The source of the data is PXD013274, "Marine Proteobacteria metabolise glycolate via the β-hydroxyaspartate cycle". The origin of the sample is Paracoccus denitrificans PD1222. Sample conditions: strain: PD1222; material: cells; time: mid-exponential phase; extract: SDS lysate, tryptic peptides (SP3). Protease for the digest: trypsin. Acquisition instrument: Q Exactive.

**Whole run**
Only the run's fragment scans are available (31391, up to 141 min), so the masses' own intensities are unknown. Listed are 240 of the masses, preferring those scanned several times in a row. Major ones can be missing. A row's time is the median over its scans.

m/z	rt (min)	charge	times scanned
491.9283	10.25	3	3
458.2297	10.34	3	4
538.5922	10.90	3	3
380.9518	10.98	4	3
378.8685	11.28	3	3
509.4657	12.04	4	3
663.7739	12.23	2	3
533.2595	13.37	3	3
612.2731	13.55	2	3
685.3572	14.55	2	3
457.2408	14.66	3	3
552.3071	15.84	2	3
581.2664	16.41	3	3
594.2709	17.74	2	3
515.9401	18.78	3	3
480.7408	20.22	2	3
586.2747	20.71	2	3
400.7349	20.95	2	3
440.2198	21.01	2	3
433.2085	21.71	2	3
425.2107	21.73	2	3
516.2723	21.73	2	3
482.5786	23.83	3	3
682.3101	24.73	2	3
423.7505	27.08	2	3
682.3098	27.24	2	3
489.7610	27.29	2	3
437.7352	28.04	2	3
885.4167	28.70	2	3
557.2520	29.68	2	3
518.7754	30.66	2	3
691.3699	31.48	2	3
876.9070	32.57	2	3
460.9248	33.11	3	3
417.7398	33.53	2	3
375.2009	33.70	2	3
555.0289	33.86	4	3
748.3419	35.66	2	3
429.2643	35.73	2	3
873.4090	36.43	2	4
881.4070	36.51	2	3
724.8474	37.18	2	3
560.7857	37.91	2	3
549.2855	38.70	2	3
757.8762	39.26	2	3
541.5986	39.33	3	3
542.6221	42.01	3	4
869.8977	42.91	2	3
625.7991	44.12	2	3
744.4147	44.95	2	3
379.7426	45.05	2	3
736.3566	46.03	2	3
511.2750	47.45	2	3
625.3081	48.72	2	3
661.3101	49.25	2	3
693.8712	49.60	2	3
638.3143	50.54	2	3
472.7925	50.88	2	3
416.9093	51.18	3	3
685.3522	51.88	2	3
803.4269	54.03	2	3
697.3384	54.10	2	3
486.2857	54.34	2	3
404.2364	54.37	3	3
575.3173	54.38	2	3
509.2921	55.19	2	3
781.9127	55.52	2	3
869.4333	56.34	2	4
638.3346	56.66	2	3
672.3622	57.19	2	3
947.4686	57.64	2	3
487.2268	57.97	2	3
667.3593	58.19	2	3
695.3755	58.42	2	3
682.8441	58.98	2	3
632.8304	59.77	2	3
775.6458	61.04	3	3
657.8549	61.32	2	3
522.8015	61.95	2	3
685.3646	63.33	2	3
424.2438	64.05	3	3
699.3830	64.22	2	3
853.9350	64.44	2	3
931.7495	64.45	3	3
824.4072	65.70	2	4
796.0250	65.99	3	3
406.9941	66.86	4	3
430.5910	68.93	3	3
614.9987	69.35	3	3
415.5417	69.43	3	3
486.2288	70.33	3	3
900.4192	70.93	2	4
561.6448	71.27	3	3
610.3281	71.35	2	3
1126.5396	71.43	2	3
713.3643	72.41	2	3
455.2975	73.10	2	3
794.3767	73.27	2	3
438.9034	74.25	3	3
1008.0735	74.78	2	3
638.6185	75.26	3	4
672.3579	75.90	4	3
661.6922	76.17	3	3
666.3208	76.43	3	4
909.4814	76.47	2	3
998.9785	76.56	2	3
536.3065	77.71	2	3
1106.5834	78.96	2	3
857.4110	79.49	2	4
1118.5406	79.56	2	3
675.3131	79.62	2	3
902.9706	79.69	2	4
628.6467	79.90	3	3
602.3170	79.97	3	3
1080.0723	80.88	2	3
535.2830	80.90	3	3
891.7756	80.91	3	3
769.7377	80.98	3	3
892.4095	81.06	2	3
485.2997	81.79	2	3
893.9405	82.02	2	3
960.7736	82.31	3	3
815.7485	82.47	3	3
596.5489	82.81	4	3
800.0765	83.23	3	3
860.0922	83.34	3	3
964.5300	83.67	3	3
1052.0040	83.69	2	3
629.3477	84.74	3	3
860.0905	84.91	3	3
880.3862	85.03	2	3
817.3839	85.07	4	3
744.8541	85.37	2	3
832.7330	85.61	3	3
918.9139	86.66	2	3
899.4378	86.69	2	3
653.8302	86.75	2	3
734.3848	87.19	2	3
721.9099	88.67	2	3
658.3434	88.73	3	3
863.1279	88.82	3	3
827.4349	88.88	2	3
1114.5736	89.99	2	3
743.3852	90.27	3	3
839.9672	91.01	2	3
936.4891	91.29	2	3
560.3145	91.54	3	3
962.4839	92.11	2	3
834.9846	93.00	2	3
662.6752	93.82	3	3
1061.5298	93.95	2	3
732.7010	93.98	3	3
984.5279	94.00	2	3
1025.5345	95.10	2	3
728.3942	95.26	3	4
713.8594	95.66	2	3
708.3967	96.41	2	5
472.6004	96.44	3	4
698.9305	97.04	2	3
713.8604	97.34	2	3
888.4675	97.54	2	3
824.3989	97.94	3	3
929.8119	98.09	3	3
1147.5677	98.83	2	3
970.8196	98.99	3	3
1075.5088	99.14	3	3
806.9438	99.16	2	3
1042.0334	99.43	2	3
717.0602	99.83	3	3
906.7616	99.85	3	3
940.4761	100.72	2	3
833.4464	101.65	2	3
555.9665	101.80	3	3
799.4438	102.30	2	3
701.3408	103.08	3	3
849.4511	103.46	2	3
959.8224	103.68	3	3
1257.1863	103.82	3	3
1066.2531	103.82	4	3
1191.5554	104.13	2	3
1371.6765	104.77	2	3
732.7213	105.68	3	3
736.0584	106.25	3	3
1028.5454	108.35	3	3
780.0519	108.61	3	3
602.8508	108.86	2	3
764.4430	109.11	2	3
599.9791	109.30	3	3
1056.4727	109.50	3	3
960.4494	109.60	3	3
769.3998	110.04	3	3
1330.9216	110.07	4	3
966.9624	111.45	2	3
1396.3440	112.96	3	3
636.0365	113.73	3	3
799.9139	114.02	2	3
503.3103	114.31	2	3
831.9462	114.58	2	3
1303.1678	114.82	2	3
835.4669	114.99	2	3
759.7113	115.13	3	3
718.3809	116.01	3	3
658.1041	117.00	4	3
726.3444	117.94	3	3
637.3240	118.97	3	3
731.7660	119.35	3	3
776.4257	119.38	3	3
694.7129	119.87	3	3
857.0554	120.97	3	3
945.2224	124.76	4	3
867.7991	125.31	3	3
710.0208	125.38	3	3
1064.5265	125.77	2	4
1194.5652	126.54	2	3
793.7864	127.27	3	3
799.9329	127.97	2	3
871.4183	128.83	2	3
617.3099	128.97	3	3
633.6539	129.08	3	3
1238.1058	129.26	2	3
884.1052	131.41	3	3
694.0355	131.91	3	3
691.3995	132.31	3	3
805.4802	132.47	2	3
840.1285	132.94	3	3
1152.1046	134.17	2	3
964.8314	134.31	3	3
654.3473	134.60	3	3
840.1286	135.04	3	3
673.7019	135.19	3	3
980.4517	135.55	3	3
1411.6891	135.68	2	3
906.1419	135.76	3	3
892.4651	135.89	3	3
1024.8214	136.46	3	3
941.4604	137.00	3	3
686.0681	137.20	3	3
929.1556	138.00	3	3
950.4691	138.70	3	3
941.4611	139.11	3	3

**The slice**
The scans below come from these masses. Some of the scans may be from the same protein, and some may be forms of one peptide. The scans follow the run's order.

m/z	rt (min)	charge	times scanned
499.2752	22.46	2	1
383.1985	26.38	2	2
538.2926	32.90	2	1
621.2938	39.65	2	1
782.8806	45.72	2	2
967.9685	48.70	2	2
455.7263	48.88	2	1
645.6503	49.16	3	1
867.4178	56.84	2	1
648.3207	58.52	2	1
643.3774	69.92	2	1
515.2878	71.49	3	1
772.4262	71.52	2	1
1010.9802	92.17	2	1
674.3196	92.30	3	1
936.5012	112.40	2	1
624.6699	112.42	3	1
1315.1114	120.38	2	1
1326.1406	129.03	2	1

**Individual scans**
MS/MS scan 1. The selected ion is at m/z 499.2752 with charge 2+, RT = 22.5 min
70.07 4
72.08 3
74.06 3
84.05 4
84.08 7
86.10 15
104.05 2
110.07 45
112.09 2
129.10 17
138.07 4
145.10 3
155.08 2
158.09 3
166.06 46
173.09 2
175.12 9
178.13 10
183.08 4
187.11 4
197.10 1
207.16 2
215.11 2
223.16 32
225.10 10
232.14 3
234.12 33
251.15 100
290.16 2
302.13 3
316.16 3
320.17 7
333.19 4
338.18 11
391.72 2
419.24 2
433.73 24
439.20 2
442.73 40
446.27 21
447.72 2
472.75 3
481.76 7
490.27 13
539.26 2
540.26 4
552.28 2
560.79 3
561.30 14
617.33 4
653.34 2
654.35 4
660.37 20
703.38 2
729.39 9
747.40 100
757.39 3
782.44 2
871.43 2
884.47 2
Ion assignments: 175.12 (y1 +R) | 232.14 (y2 +G) | 333.19 (y3 +T) | 446.27 (y4 +I) | 561.30 (y5 +D) | 660.37 (y6 +V) | 747.40 (y7 +S) | 884.47 (y8 +H) | 442.73 (y8++) | 251.15 (b2 +LH) | 338.18 (b3 +S) | 552.28 (b5 +VD) | 158.09 (y1-NH3) | 215.11 (y2-NH3) | 316.16 (y3-NH3) | 729.39 (y7-H2O) | 433.73 (y8-H2O++) | 320.17 (b3-H2O) | 419.24 (b4-H2O) | 223.16 (a2) | 490.27 (parent-H2O++) | 187.11 (internal SV) | 197.10 (internal HS-CO) | 225.10 (internal HS) | 302.13 (internal SVD) | 439.20 (internal HSVD) | 72.08 (immonium V) | 74.06 (immonium T) | 86.10 (immonium L/I) | 110.07 (immonium H) | 112.09 (immonium R-NH3)
Peptide candidates:
  LHSVDITGR 99%
Protein: Tol-Pal system protein TolB (tolB, A1AZV4)

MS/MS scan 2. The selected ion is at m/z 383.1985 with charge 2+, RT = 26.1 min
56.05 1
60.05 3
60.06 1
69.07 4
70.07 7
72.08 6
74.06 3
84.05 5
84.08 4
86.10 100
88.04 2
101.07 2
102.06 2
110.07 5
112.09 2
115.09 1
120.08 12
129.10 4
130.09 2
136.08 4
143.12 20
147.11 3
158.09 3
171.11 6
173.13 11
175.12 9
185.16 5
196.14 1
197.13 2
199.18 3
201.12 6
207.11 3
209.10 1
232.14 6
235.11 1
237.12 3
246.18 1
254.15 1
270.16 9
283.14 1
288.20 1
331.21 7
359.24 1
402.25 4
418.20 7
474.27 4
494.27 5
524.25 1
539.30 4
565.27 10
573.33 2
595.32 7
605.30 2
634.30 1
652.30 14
Ion assignments: 175.12 (y1 +R) | 232.14 (y2 +G) | 418.20 (y4 +GE) | 565.27 (y5 +F) | 283.14 (y5++) | 652.30 (y6 +S) | 201.12 (b2 +IS) | 158.09 (y1-NH3) | 173.13 (a2) | 207.11 (internal SF-CO) | 235.11 (internal SF) | 60.05 (immonium S) | 84.05 (immonium E-H2O) | 86.10 (immonium L/I) | 102.06 (immonium E) | 112.09 (immonium R-NH3) | 120.08 (immonium F)
Peptide candidates:
  ISFGEGR 99%
Protein: Tol-Pal system protein TolB (tolB, A1AZV4)

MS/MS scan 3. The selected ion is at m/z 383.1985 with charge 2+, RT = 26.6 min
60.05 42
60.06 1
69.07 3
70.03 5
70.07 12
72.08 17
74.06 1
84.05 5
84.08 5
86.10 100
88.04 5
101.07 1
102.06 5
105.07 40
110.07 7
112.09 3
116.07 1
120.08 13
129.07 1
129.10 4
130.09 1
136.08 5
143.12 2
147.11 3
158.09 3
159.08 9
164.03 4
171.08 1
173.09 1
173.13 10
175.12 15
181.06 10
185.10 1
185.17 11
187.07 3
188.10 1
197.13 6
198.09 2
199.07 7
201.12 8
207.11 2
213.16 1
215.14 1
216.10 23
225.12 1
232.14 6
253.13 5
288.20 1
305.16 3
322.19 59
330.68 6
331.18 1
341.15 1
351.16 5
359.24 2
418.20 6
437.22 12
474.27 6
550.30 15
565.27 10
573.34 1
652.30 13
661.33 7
The same precursor as scan 2. The peaks in common include scan 2's b2, y1, y2, y4, y5 and y6.
Ion assignments: 175.12 (y1 +R) | 232.14 (y2 +G) | 418.20 (y4 +GE) | 565.27 (y5 +F) | 652.30 (y6 +S) | 201.12 (b2 +IS) | 158.09 (y1-NH3) | 173.13 (a2) | 60.05 (immonium S) | 84.05 (immonium E-H2O) | 86.10 (immonium L/I) | 102.06 (immonium E) | 112.09 (immonium R-NH3) | 120.08 (immonium F)
Peptide candidates:
  ISFGEGR 95%
Protein: Tol-Pal system protein TolB (tolB, A1AZV4)

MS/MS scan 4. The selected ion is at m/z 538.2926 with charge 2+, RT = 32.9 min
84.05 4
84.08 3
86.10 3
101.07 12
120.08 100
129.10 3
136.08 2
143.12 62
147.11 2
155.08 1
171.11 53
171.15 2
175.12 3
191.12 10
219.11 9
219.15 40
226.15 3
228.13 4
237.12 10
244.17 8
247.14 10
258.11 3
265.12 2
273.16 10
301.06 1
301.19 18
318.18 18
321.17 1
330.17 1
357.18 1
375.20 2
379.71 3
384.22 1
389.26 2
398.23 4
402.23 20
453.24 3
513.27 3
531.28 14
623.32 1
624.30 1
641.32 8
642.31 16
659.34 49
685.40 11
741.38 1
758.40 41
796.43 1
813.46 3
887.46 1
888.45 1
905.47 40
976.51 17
Ion assignments: 147.11 (y1 +K) | 244.17 (y2 +P) | 301.19 (y3 +G) | 402.23 (y4 +T) | 531.28 (y5 +E) | 659.34 (y6 +Q) | 330.17 (y6++) | 758.40 (y7 +V) | 379.71 (y7++) | 905.47 (y8 +F) | 453.24 (y8++) | 976.51 (y9 +A) | 171.11 (b2 +VA) | 318.18 (b3 +F) | 129.10 (y1-H2O) | 226.15 (y2-H2O) | 384.22 (y4-H2O) | 513.27 (y5-H2O) | 641.32 (y6-H2O) | 642.31 (y6-NH3) | 321.17 (y6-H2O++) | 741.38 (y7-NH3) | 887.46 (y8-H2O) | 888.45 (y8-NH3) | 143.12 (a2) | 155.08 (internal GP) | 191.12 (internal AF-CO) | 219.11 (internal AF) | 219.15 (internal FV-CO) | 228.13 (internal VQ) | 247.14 (internal FV) | 258.11 (internal QE) | 357.18 (internal VQE) | 375.20 (internal FVQ) | 84.05 (immonium E-H2O) | 84.08 (immonium K-NH3) | 101.07 (immonium Q) | 120.08 (immonium F)
Peptide candidates:
  VAFVQETGPK 99%
Protein: Tol-Pal system protein TolB (tolB, A1AZV4)

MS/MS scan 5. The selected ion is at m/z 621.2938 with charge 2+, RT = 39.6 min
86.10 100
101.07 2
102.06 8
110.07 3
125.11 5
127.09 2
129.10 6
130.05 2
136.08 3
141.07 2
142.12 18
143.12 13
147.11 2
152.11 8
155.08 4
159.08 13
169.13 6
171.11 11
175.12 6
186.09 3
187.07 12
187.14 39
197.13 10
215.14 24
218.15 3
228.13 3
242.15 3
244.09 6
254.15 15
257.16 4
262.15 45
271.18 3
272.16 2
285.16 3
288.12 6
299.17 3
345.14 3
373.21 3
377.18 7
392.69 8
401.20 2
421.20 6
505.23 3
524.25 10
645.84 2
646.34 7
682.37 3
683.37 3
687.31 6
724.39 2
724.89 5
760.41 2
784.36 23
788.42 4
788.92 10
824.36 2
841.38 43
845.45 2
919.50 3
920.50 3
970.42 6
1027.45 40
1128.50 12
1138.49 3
Ion assignments: 175.12 (y1 +R) | 262.15 (y2 +S) | 377.18 (y3 +D) | 524.25 (y4 +F) | 687.31 (y5 +Y) | 784.36 (y6 +P) | 392.69 (y6++) | 841.38 (y7 +G) | 421.20 (y7++) | 970.42 (y8 +E) | 1027.45 (y9 +G) | 1128.50 (y10 +T) | 215.14 (b2 +LT) | 272.16 (b3 +G) | 401.20 (b4 +E) | 824.36 (y7-NH3) | 505.23 (y9-H2O++) | 197.13 (b2-H2O) | 254.15 (b3-H2O) | 187.14 (a2) | 127.09 (internal GP-CO) | 141.07 (internal TG-H2O) | 155.08 (internal GP) | 159.08 (internal TG) | 187.07 (internal GE) | 244.09 (internal GEG) | 288.12 (internal TGE) | 345.14 (internal TGEG) | 86.10 (immonium L/I) | 102.06 (immonium E) | 136.08 (immonium Y)
Peptide candidates:
  LTGEGPYFDSR 99%
Protein: Tol-Pal system protein TolB (tolB, A1AZV4)

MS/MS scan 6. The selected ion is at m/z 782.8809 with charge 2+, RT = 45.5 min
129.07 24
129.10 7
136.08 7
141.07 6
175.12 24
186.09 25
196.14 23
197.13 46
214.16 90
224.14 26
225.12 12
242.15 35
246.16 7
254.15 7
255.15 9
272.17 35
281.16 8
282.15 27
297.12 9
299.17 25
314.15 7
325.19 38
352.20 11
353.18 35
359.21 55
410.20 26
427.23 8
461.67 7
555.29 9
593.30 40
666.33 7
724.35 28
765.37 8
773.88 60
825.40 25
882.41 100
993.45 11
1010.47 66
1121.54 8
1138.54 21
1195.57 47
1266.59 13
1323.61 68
Ion assignments: 175.12 (y1 +R) | 272.17 (y2 +P) | 359.21 (y3 +S) | 593.30 (y5 +SF) | 724.35 (y6 +M) | 825.40 (y7 +T) | 882.41 (y8 +G) | 1010.47 (y9 +Q) | 1138.54 (y10 +Q) | 1195.57 (y11 +G) | 1266.59 (y12 +A) | 1323.61 (y13 +G) | 242.15 (b2 +QL) | 299.17 (b3 +G) | 427.23 (b5 +AG) | 555.29 (b6 +Q) | 255.15 (y2-NH3) | 993.45 (y9-NH3) | 224.14 (b2-H2O) | 225.12 (b2-NH3) | 281.16 (b3-H2O) | 282.15 (b3-NH3) | 352.20 (b4-H2O) | 353.18 (b4-NH3) | 410.20 (b5-NH3) | 666.33 (b7-NH3) | 214.16 (a2) | 773.88 (parent-H2O++) | 129.07 (internal GA) | 186.09 (internal GQ) | 314.15 (internal GQQ)
Peptide candidates:
  QLGAGQQGTMSFSPR 99%
Protein: Tol-Pal system protein TolB (tolB, A1AZV4)

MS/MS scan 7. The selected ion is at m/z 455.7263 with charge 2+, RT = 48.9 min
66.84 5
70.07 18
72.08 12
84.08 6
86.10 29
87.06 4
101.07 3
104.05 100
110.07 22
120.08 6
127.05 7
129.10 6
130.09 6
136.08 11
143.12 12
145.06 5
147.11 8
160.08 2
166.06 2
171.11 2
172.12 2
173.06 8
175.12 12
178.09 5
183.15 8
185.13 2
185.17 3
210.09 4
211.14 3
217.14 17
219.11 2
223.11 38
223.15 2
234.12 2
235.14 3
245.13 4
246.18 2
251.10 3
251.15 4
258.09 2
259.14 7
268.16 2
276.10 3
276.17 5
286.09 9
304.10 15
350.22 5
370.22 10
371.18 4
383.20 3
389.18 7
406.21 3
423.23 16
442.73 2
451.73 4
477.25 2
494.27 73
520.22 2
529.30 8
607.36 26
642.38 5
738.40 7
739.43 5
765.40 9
Ion assignments: 175.12 (y1 +R) | 276.17 (y2 +T) | 423.23 (y3 +F) | 494.27 (y4 +A) | 607.36 (y5 +I) | 738.40 (y6 +M) | 173.06 (b2 +GD) | 304.10 (b3 +M) | 259.14 (y2-NH3) | 406.21 (y3-NH3) | 477.25 (y4-NH3) | 286.09 (b3-H2O) | 145.06 (a2) | 276.10 (a3) | 185.13 (internal IA) | 217.14 (internal MI-CO) | 219.11 (internal AF) | 245.13 (internal MI) | 86.10 (immonium L/I) | 104.05 (immonium M) | 120.08 (immonium F)
Peptide candidates:
  GDMIAFTR 99%
Protein: Tol-Pal system protein TolB (tolB, A1AZV4)

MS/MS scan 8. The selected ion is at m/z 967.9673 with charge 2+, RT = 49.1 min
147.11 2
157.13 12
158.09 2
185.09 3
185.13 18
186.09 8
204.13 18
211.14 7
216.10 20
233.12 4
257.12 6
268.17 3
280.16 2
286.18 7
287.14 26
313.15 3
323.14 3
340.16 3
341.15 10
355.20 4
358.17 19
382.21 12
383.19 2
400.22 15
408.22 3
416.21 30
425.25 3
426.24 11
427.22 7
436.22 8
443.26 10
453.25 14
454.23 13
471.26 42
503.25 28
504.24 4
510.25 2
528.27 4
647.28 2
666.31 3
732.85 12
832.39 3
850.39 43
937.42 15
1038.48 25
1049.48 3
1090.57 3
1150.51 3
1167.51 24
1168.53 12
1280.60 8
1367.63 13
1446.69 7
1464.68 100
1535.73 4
Ion assignments: 147.11 (y1 +K) | 204.13 (y2 +G) | 416.21 (y4 +PD) | 503.25 (y5 +S) | 666.31 (y6 +Y) | 850.39 (y8 +PS) | 937.42 (y9 +S) | 1038.48 (y10 +T) | 1167.51 (y11 +E) | 1280.60 (y12 +I) | 1367.63 (y13 +S) | 1464.68 (y14 +P) | 732.85 (y14++) | 1535.73 (y15 +A) | 185.13 (b2 +AL) | 286.18 (b3 +T) | 400.22 (b4 +N) | 471.26 (b5 +A) | 832.39 (y8-H2O) | 1446.69 (y14-H2O) | 268.17 (b3-H2O) | 382.21 (b4-H2O) | 383.19 (b4-NH3) | 453.25 (b5-H2O) | 454.23 (b5-NH3) | 157.13 (a2) | 443.26 (a5) | 158.09 (internal NA-CO) | 185.09 (internal PS) | 186.09 (internal NA) | 216.10 (internal TN) | 287.14 (internal TNA) | 528.27 (internal PSIET)
Peptide candidates:
  ALTNAPSIETSPSYSPDGK 99%
Protein: Tol-Pal system protein TolB (tolB, A1AZV4)

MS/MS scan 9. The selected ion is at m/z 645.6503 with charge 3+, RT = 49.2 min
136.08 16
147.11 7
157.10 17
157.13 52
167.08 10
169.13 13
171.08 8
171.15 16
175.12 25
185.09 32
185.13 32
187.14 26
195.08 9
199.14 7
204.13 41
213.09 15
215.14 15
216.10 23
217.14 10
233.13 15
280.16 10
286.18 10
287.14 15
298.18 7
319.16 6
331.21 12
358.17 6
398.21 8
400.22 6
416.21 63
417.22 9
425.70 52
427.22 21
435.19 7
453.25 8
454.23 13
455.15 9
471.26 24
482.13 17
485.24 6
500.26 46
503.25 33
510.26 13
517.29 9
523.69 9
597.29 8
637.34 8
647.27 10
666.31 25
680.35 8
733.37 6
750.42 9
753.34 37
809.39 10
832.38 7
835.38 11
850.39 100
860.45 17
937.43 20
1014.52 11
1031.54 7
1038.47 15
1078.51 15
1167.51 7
The same neutral mass as scan 8, in a different charge state and at about the same time. The peaks in common include scan 8's y2, y4, y5, y6, y8, y9, y10 and y11.
Ion assignments: 147.11 (y1 +K) | 204.13 (y2 +G) | 319.16 (y3 +D) | 416.21 (y4 +P) | 503.25 (y5 +S) | 666.31 (y6 +Y) | 753.34 (y7 +S) | 850.39 (y8 +P) | 425.70 (y8++) | 937.43 (y9 +S) | 1038.47 (y10 +T) | 1167.51 (y11 +E) | 185.13 (b2 +AL) | 286.18 (b3 +T) | 400.22 (b4 +N) | 471.26 (b5 +A) | 398.21 (y4-H2O) | 485.24 (y5-H2O) | 832.38 (y8-H2O) | 453.25 (b5-H2O) | 454.23 (b5-NH3) | 157.13 (a2) | 157.10 (internal PS-CO) | 167.08 (internal PS-H2O) | 185.09 (internal PS) | 187.14 (internal LT-CO) | 213.09 (internal PD) | 215.14 (internal LT) | 216.10 (internal TN) | 280.16 (internal PSI-H2O) | 287.14 (internal TNA) | 298.18 (internal PSI) | 427.22 (internal PSIE) | 435.19 (internal SPSY) | 647.27 (internal PSYSPD) | 136.08 (immonium Y)
Peptide candidates:
  ALTNAPSIETSPSYSPDGK 99%
Protein: Tol-Pal system protein TolB (tolB, A1AZV4)

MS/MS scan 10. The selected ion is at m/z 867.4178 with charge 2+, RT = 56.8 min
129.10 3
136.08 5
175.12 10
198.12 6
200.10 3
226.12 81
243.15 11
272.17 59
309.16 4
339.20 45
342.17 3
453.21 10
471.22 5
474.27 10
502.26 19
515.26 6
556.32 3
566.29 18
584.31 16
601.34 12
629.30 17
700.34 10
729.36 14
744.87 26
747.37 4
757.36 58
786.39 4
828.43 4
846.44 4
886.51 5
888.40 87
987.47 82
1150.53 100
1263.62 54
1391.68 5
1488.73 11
Ion assignments: 175.12 (y1 +R) | 272.17 (y2 +P) | 515.26 (y5 +GGE) | 629.30 (y6 +N) | 700.34 (y7 +A) | 757.36 (y8 +G) | 888.40 (y9 +M) | 987.47 (y10 +V) | 1150.53 (y11 +Y) | 1263.62 (y12 +L) | 1391.68 (y13 +Q) | 1488.73 (y14 +P) | 744.87 (y14++) | 471.22 (b5) | 584.31 (b6 +L) | 747.37 (b7 +Y) | 846.44 (b8 +V) | 786.39 (y15-H2O++) | 453.21 (b5-H2O) | 566.29 (b6-H2O) | 729.36 (b7-H2O) | 828.43 (b8-H2O) | 198.12 (internal PQ-CO) | 226.12 (internal PQ) | 339.20 (internal PQL) | 502.26 (internal PQLY) | 601.34 (internal PQLYV) | 136.08 (immonium Y)
Peptide candidates:
  SGTPQLYVMGANGGEPR 99%
Protein: Tol-Pal system protein TolB (tolB, A1AZV4)

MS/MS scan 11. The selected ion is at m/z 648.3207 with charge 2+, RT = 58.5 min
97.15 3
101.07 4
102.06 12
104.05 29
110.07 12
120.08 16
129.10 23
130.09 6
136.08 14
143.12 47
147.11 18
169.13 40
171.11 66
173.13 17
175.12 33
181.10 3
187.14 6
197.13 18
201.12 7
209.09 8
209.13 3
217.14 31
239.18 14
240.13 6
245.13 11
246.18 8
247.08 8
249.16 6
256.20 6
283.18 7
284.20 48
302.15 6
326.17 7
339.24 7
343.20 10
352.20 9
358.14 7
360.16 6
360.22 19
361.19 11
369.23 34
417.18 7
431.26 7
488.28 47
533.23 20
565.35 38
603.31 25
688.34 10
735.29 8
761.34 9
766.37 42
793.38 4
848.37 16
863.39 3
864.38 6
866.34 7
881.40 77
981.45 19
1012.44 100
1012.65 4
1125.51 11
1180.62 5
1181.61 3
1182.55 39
Ion assignments: 147.11 (y1 +K) | 246.18 (y2 +V) | 360.22 (y3 +N) | 431.26 (y4 +A) | 488.28 (y5 +G) | 603.31 (y6 +D) | 766.37 (y7 +Y) | 881.40 (y8 +D) | 1012.44 (y9 +M) | 1182.55 (y11 +GI) | 171.11 (b2 +IG) | 284.20 (b3 +I) | 129.10 (y1-H2O) | 130.09 (y1-NH3) | 343.20 (y3-NH3) | 863.39 (y8-H2O) | 864.38 (y8-NH3) | 143.12 (a2) | 256.20 (a3) | 217.14 (internal IM-CO) | 245.13 (internal IM) | 247.08 (internal MD) | 302.15 (internal GIM) | 358.14 (internal DGAN) | 360.16 (internal IMD) | 417.18 (internal GIMD) | 104.05 (immonium M) | 136.08 (immonium Y)
Peptide candidates:
  IGIMDYDGANVK 99%
Protein: Tol-Pal system protein TolB (tolB, A1AZV4)
Another precursor seems to contribute: AVLEHGADMGISLDGDADR (3+), giving 175.12 (y1) | 533.23 (y5) | 761.34 (y7) | 793.38 (b8) | 848.37 (y8) | 981.45 (b10)

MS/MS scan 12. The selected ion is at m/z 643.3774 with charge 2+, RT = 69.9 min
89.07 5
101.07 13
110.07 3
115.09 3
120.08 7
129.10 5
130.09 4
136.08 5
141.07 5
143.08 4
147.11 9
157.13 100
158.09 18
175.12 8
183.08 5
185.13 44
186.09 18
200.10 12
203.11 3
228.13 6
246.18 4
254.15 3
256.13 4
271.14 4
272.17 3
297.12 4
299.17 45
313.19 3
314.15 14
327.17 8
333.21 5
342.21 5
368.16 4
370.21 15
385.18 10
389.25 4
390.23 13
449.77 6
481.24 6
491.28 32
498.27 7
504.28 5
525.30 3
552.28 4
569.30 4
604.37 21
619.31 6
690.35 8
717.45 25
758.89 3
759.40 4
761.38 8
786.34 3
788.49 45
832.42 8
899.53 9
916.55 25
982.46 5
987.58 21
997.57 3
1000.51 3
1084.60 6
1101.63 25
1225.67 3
Ion assignments: 147.11 (y1 +K) | 246.18 (y2 +V) | 333.21 (y3 +S) | 390.23 (y4 +G) | 491.28 (y5 +T) | 604.37 (y6 +I) | 717.45 (y7 +L) | 788.49 (y8 +A) | 916.55 (y9 +Q) | 987.58 (y10 +A) | 1101.63 (y11 +N) | 185.13 (b2 +AI) | 299.17 (b3 +N) | 370.21 (b4 +A) | 498.27 (b5 +Q) | 569.30 (b6 +A) | 129.10 (y1-H2O) | 130.09 (y1-NH3) | 449.77 (y9-H2O++) | 1084.60 (y11-NH3) | 481.24 (b5-NH3) | 552.28 (b6-NH3) | 157.13 (a2) | 342.21 (a4) | 158.09 (internal NA-CO) | 186.09 (internal NA) | 200.10 (internal AQ) | 228.13 (internal IN) | 271.14 (internal AQA) | 313.19 (internal QAL) | 314.15 (internal NAQ) | 385.18 (internal NAQA) | 101.07 (immonium Q)
Peptide candidates:
  AINAQALITGSVK 99%
Protein: Tol-Pal system protein TolB (tolB, A1AZV4)
Another precursor seems to contribute: AGYDEHILTVAAADDTLR (3+), giving 175.12 (y1) | 389.25 (y3) | 504.28 (y4) | 619.31 (y5) | 690.35 (y6) | 761.38 (y7) | 832.42 (y8)

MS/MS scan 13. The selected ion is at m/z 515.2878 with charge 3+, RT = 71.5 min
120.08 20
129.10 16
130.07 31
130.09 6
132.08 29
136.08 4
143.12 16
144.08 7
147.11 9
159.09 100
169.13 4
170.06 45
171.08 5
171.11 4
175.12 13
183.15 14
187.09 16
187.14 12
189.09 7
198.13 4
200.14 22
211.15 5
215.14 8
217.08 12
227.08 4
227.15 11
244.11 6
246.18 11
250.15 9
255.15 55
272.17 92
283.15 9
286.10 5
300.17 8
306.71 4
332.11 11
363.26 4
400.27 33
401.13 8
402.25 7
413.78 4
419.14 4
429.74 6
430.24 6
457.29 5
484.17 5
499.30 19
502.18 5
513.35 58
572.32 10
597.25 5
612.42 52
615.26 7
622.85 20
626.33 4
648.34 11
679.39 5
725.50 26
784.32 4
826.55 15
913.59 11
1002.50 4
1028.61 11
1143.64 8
Ion assignments: 175.12 (y1 +R) | 272.17 (y2 +P) | 400.27 (y3 +K) | 513.35 (y4 +L) | 612.42 (y5 +V) | 306.71 (y5++) | 725.50 (y6 +L) | 363.26 (y6++) | 826.55 (y7 +T) | 413.78 (y7++) | 913.59 (y8 +S) | 457.29 (y8++) | 1028.61 (y9 +D) | 1143.64 (y10 +D) | 572.32 (y10++) | 622.85 (y11++ +T) | 679.39 (y12++ +L) | 300.17 (b2 +WL) | 255.15 (y2-NH3) | 171.08 (internal ST-H2O) | 187.14 (internal LT-CO) | 189.09 (internal ST) | 215.14 (internal LT) | 217.08 (internal TD) | 332.11 (internal TDD) | 419.14 (internal TDDS) | 159.09 (immonium W)
Peptide candidates:
  WLTDDSTLVLKPR 99%
Protein: Tol-Pal system protein TolB (tolB, A1AZV4)

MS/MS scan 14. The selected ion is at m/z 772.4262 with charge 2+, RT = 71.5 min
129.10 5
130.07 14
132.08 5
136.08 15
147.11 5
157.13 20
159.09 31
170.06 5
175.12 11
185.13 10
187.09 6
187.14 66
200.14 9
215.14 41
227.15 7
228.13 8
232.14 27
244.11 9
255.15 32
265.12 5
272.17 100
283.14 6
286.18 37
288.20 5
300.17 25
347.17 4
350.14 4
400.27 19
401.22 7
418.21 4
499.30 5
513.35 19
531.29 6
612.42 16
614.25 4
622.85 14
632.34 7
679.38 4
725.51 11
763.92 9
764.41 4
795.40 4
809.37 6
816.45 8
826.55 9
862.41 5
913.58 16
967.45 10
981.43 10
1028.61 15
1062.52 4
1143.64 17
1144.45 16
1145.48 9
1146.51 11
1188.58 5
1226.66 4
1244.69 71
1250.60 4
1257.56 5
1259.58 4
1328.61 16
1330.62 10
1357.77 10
The same neutral mass as scan 13, in a different charge state and at about the same time. Recurring here: that scan's y5, y6, y7, y8, y9, y10, y11++ and y12++.
Ion assignments: 175.12 (y1 +R) | 272.17 (y2 +P) | 400.27 (y3 +K) | 513.35 (y4 +L) | 612.42 (y5 +V) | 725.51 (y6 +L) | 826.55 (y7 +T) | 913.58 (y8 +S) | 1028.61 (y9 +D) | 1143.64 (y10 +D) | 1244.69 (y11 +T) | 622.85 (y11++) | 1357.77 (y12 +L) | 679.38 (y12++) | 300.17 (b2 +WL) | 401.22 (b3 +T) | 255.15 (y2-NH3) | 1226.66 (y11-H2O) | 763.92 (parent-NH3++) | 187.14 (internal LT-CO) | 215.14 (internal LT) | 159.09 (immonium W)
Peptide candidates:
  WLTDDSTLVLKPR 99%
Protein: Tol-Pal system protein TolB (tolB, A1AZV4)

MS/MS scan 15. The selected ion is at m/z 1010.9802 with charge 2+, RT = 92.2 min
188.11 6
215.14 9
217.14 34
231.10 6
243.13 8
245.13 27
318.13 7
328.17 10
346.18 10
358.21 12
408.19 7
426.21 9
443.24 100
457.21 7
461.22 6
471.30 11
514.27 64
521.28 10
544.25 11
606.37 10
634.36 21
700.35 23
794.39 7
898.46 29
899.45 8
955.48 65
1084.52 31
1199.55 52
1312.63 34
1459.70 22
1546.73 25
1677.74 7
Ion assignments: 443.24 (y4) | 514.27 (y5 +A) | 700.35 (y6 +W) | 898.46 (y8 +PT) | 955.48 (y9 +G) | 1084.52 (y10 +E) | 1199.55 (y11 +D) | 1312.63 (y12 +L) | 1459.70 (y13 +F) | 1546.73 (y14 +S) | 245.13 (b2 +ML) | 346.18 (b3 +T) | 426.21 (y4-NH3) | 328.17 (b3-H2O) | 457.21 (b4-H2O) | 544.25 (b5-H2O) | 217.14 (a2) | 215.14 (internal LT) | 231.10 (internal TE) | 318.13 (internal TES)
Peptide candidates:
  MLTESFLDEGPTWAPNGR 99%
Protein: Tol-Pal system protein TolB (tolB, A1AZV4)

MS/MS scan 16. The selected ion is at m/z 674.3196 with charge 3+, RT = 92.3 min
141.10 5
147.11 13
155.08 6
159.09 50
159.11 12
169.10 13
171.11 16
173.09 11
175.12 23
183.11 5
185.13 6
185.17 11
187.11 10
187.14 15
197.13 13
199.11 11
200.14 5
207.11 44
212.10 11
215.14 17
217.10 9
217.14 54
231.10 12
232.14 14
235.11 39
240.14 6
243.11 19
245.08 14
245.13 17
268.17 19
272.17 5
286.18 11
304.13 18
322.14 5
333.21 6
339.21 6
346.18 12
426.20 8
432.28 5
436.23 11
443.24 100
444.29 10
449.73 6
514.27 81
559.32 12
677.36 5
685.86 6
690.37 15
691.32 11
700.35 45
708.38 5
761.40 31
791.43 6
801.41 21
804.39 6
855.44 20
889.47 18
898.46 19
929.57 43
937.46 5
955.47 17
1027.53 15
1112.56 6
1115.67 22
The same neutral mass as scan 15, in a different charge state and at about the same time. Shared peaks include that scan's b2, b3, y4, y5, y6, y8 and y9.
Ion assignments: 175.12 (y1 +R) | 232.14 (y2 +G) | 443.24 (y4 +PN) | 514.27 (y5 +A) | 700.35 (y6 +W) | 801.41 (y7 +T) | 898.46 (y8 +P) | 449.73 (y8++) | 955.47 (y9 +G) | 245.13 (b2 +ML) | 346.18 (b3 +T) | 937.46 (y9-H2O) | 691.32 (b6-H2O) | 804.39 (b7-H2O) | 217.14 (a2) | 141.10 (internal AP-CO) | 155.08 (internal GP) | 169.10 (internal AP) | 171.11 (internal PT-CO) | 187.14 (internal LT-CO) | 197.13 (internal LT-H2O) | 199.11 (internal PT) | 207.11 (internal SF-CO) | 212.10 (internal PN) | 215.14 (internal LT) | 217.10 (internal SF-H2O) | 231.10 (internal TE) | 235.11 (internal SF) | 245.08 (internal DE) | 159.09 (immonium W)
Peptide candidates:
  MLTESFLDEGPTWAPNGR 99%
Protein: Tol-Pal system protein TolB (tolB, A1AZV4)

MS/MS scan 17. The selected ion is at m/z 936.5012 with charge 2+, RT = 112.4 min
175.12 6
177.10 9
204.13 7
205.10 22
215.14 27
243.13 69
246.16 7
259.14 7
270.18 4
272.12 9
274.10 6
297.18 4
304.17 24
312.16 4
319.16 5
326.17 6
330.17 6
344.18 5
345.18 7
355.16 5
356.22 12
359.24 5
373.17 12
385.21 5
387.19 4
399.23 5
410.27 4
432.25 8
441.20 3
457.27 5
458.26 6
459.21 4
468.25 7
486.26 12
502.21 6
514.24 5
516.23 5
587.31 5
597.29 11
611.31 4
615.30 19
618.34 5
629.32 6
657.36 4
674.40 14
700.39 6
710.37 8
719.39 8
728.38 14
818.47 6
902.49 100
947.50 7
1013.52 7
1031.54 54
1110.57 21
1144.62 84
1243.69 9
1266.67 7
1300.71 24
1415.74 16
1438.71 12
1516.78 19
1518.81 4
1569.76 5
Ion assignments: 175.12 (y1 +R) | 246.16 (y2 +A) | 359.24 (y3 +I) | 674.40 (y6 +PFA) | 902.49 (y8 +PM) | 1031.54 (y9 +E) | 1144.62 (y10 +I) | 1243.69 (y11 +V) | 1300.71 (y12 +G) | 1415.74 (y13 +D) | 1516.78 (y14 +T) | 243.13 (b2 +IE) | 356.22 (b3 +I) | 457.27 (b4 +T) | 629.32 (b6 +DG) | 728.38 (b7 +V) | 1013.52 (y9-H2O) | 611.31 (b6-H2O) | 710.37 (b7-H2O) | 215.14 (a2) | 700.39 (a7) | 270.18 (internal GVI) | 272.12 (internal DGV) | 274.10 (internal TDG) | 312.16 (internal ITD-H2O) | 326.17 (internal EIT-H2O) | 330.17 (internal ITD) | 344.18 (internal EIT) | 373.17 (internal TDGV) | 385.21 (internal DGVI) | 387.19 (internal ITDG) | 459.21 (internal EITD)
Peptide candidates:
  IEITDGVIEPMPFAIAR 99%
Protein: Tol-Pal system protein TolB (tolB, A1AZV4)
Another precursor seems to contribute: GFVMGDGVYEVTSVLDGK (2+), giving 204.13 (y2) | 205.10 (b2) | 304.17 (b3) | 319.16 (y3) | 432.25 (y4) | 618.34 (y6) | 719.39 (y7) | 818.47 (y8) | 947.50 (y9) | 1110.57 (y10) | 1266.67 (y12) | 1438.71 (y14) | 1569.76 (y15)

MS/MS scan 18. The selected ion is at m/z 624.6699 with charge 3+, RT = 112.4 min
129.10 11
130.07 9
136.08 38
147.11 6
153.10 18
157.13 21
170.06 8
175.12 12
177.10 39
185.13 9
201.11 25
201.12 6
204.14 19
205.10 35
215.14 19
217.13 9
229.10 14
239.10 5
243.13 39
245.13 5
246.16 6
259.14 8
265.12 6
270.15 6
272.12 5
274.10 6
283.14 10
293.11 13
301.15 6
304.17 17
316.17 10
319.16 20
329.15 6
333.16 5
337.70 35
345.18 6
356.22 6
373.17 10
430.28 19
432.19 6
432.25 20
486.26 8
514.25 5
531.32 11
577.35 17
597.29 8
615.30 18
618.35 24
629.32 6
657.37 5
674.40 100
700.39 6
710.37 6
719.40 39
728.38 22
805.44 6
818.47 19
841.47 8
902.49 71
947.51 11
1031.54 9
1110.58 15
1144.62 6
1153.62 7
The same neutral mass as scan 17, in a different charge state and at about the same time. Recurring here: that scan's b6, b7, y1, y2, y6, y8, y9 and y10.
Ion assignments: 175.12 (y1 +R) | 246.16 (y2 +A) | 430.28 (y4 +AI) | 577.35 (y5 +F) | 674.40 (y6 +P) | 337.70 (y6++) | 805.44 (y7 +M) | 902.49 (y8 +P) | 1031.54 (y9 +E) | 1144.62 (y10 +I) | 243.13 (b2 +IE) | 356.22 (b3 +I) | 629.32 (b6 +TDG) | 728.38 (b7 +V) | 841.47 (b8 +I) | 657.37 (y6-NH3) | 710.37 (b7-H2O) | 215.14 (a2) | 700.39 (a7) | 272.12 (internal DGV) | 274.10 (internal TDG) | 316.17 (internal PFA) | 373.17 (internal TDGV)
Peptide candidates:
  IEITDGVIEPMPFAIAR 99%
Protein: Tol-Pal system protein TolB (tolB, A1AZV4)
Another precursor seems to contribute: GFVMGDGVYEVTSVLDGK (3+), giving 147.11 (y1) | 204.14 (y2) | 205.10 (b2) | 304.17 (b3) | 319.16 (y3) | 432.25 (y4) | 618.35 (y6) | 719.40 (y7) | 818.47 (y8) | 947.51 (y9)

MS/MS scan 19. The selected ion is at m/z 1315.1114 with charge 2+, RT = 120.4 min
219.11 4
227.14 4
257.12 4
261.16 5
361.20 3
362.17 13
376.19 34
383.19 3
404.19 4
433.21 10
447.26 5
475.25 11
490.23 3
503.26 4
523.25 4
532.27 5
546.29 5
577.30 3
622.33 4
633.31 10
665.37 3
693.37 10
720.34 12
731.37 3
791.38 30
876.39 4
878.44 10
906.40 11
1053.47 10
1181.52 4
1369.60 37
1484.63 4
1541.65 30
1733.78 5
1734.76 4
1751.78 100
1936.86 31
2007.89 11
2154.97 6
Ion assignments: 361.20 (y2 +WR) | 532.27 (y4 +GN) | 633.31 (y5 +T) | 720.34 (y6 +S) | 791.38 (y7 +A) | 906.40 (y8 +D) | 1053.47 (y9 +F) | 1181.52 (y10 +Q) | 1369.60 (y12 +GM) | 1484.63 (y13 +D) | 1541.65 (y14 +G) | 1751.78 (y16 +PL) | 876.39 (y16++) | 1936.86 (y18 +GQ) | 2007.89 (y19 +A) | 261.16 (b2 +LF) | 376.19 (b3 +D) | 475.25 (b4 +V) | 622.33 (b5 +F) | 693.37 (b6 +A) | 878.44 (b8 +GQ) | 2154.97 (b21) | 1733.78 (y16-H2O) | 1734.76 (y16-NH3) | 447.26 (a4) | 665.37 (a6) | 219.11 (internal FA) | 257.12 (internal AGQ) | 362.17 (internal FDV) | 383.19 (internal PLGD) | 404.19 (internal FAGQ) | 433.21 (internal DVFA)
Peptide candidates:
  LFDVFAGQPLGDGMQFDASTGNWR 99%
Protein: Tol-Pal system protein TolB (tolB, A1AZV4)

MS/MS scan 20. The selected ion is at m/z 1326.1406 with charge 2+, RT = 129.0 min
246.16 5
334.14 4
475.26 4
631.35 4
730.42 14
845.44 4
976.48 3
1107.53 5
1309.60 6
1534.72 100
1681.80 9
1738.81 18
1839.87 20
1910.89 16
Ion assignments: 246.16 (y2 +AR) | 631.35 (y6) | 730.42 (y7 +V) | 845.44 (y8 +D) | 976.48 (y9 +M) | 1107.53 (y10 +M) | 1309.60 (y12 +AM) | 1534.72 (y14 +PQ) | 1681.80 (y15 +F) | 1738.81 (y16 +G) | 1839.87 (y17 +T) | 1910.89 (y18 +A)
Peptide candidates:
  LLYTSYATGFPQAMMMDVNSLAAR 99%
Protein: Tol-Pal system protein TolB (tolB, A1AZV4)

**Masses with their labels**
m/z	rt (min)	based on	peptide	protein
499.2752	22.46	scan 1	LHSVDITGR	tolB
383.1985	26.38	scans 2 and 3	ISFGEGR	tolB
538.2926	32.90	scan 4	VAFVQETGPK	tolB
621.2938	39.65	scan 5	LTGEGPYFDSR	tolB
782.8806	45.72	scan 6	QLGAGQQGTMSFSPR	tolB
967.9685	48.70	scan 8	ALTNAPSIETSPSYSPDGK	tolB
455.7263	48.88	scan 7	GDMIAFTR	tolB
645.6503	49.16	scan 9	ALTNAPSIETSPSYSPDGK	tolB
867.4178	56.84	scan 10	SGTPQLYVMGANGGEPR	tolB
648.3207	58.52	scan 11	IGIMDYDGANVK	tolB
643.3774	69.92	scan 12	AINAQALITGSVK	tolB
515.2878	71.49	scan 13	WLTDDSTLVLKPR	tolB
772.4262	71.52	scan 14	WLTDDSTLVLKPR	tolB
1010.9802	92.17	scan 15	MLTESFLDEGPTWAPNGR	tolB
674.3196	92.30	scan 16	MLTESFLDEGPTWAPNGR	tolB
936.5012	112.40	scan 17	IEITDGVIEPMPFAIAR	tolB
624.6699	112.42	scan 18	IEITDGVIEPMPFAIAR	tolB
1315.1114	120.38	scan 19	LFDVFAGQPLGDGMQFDASTGNWR	tolB
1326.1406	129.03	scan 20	LLYTSYATGFPQAMMMDVNSLAAR	tolB

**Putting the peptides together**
- Scans 1, 2, 3, 4, 5, 6, 7, 8, 9, 10, 11, 12, 13, 14, 15, 16, 17, 18, 19 and 20: 15 peptides of Tol-Pal system protein TolB (tolB, A1AZV4). These scans cover residues 50-66, 120-132, 144-167, 181-201, 208-232, 240-278, 310-328, 337-353, 355-361, 371-378, 398-415 and 432-440 of its 461 residues.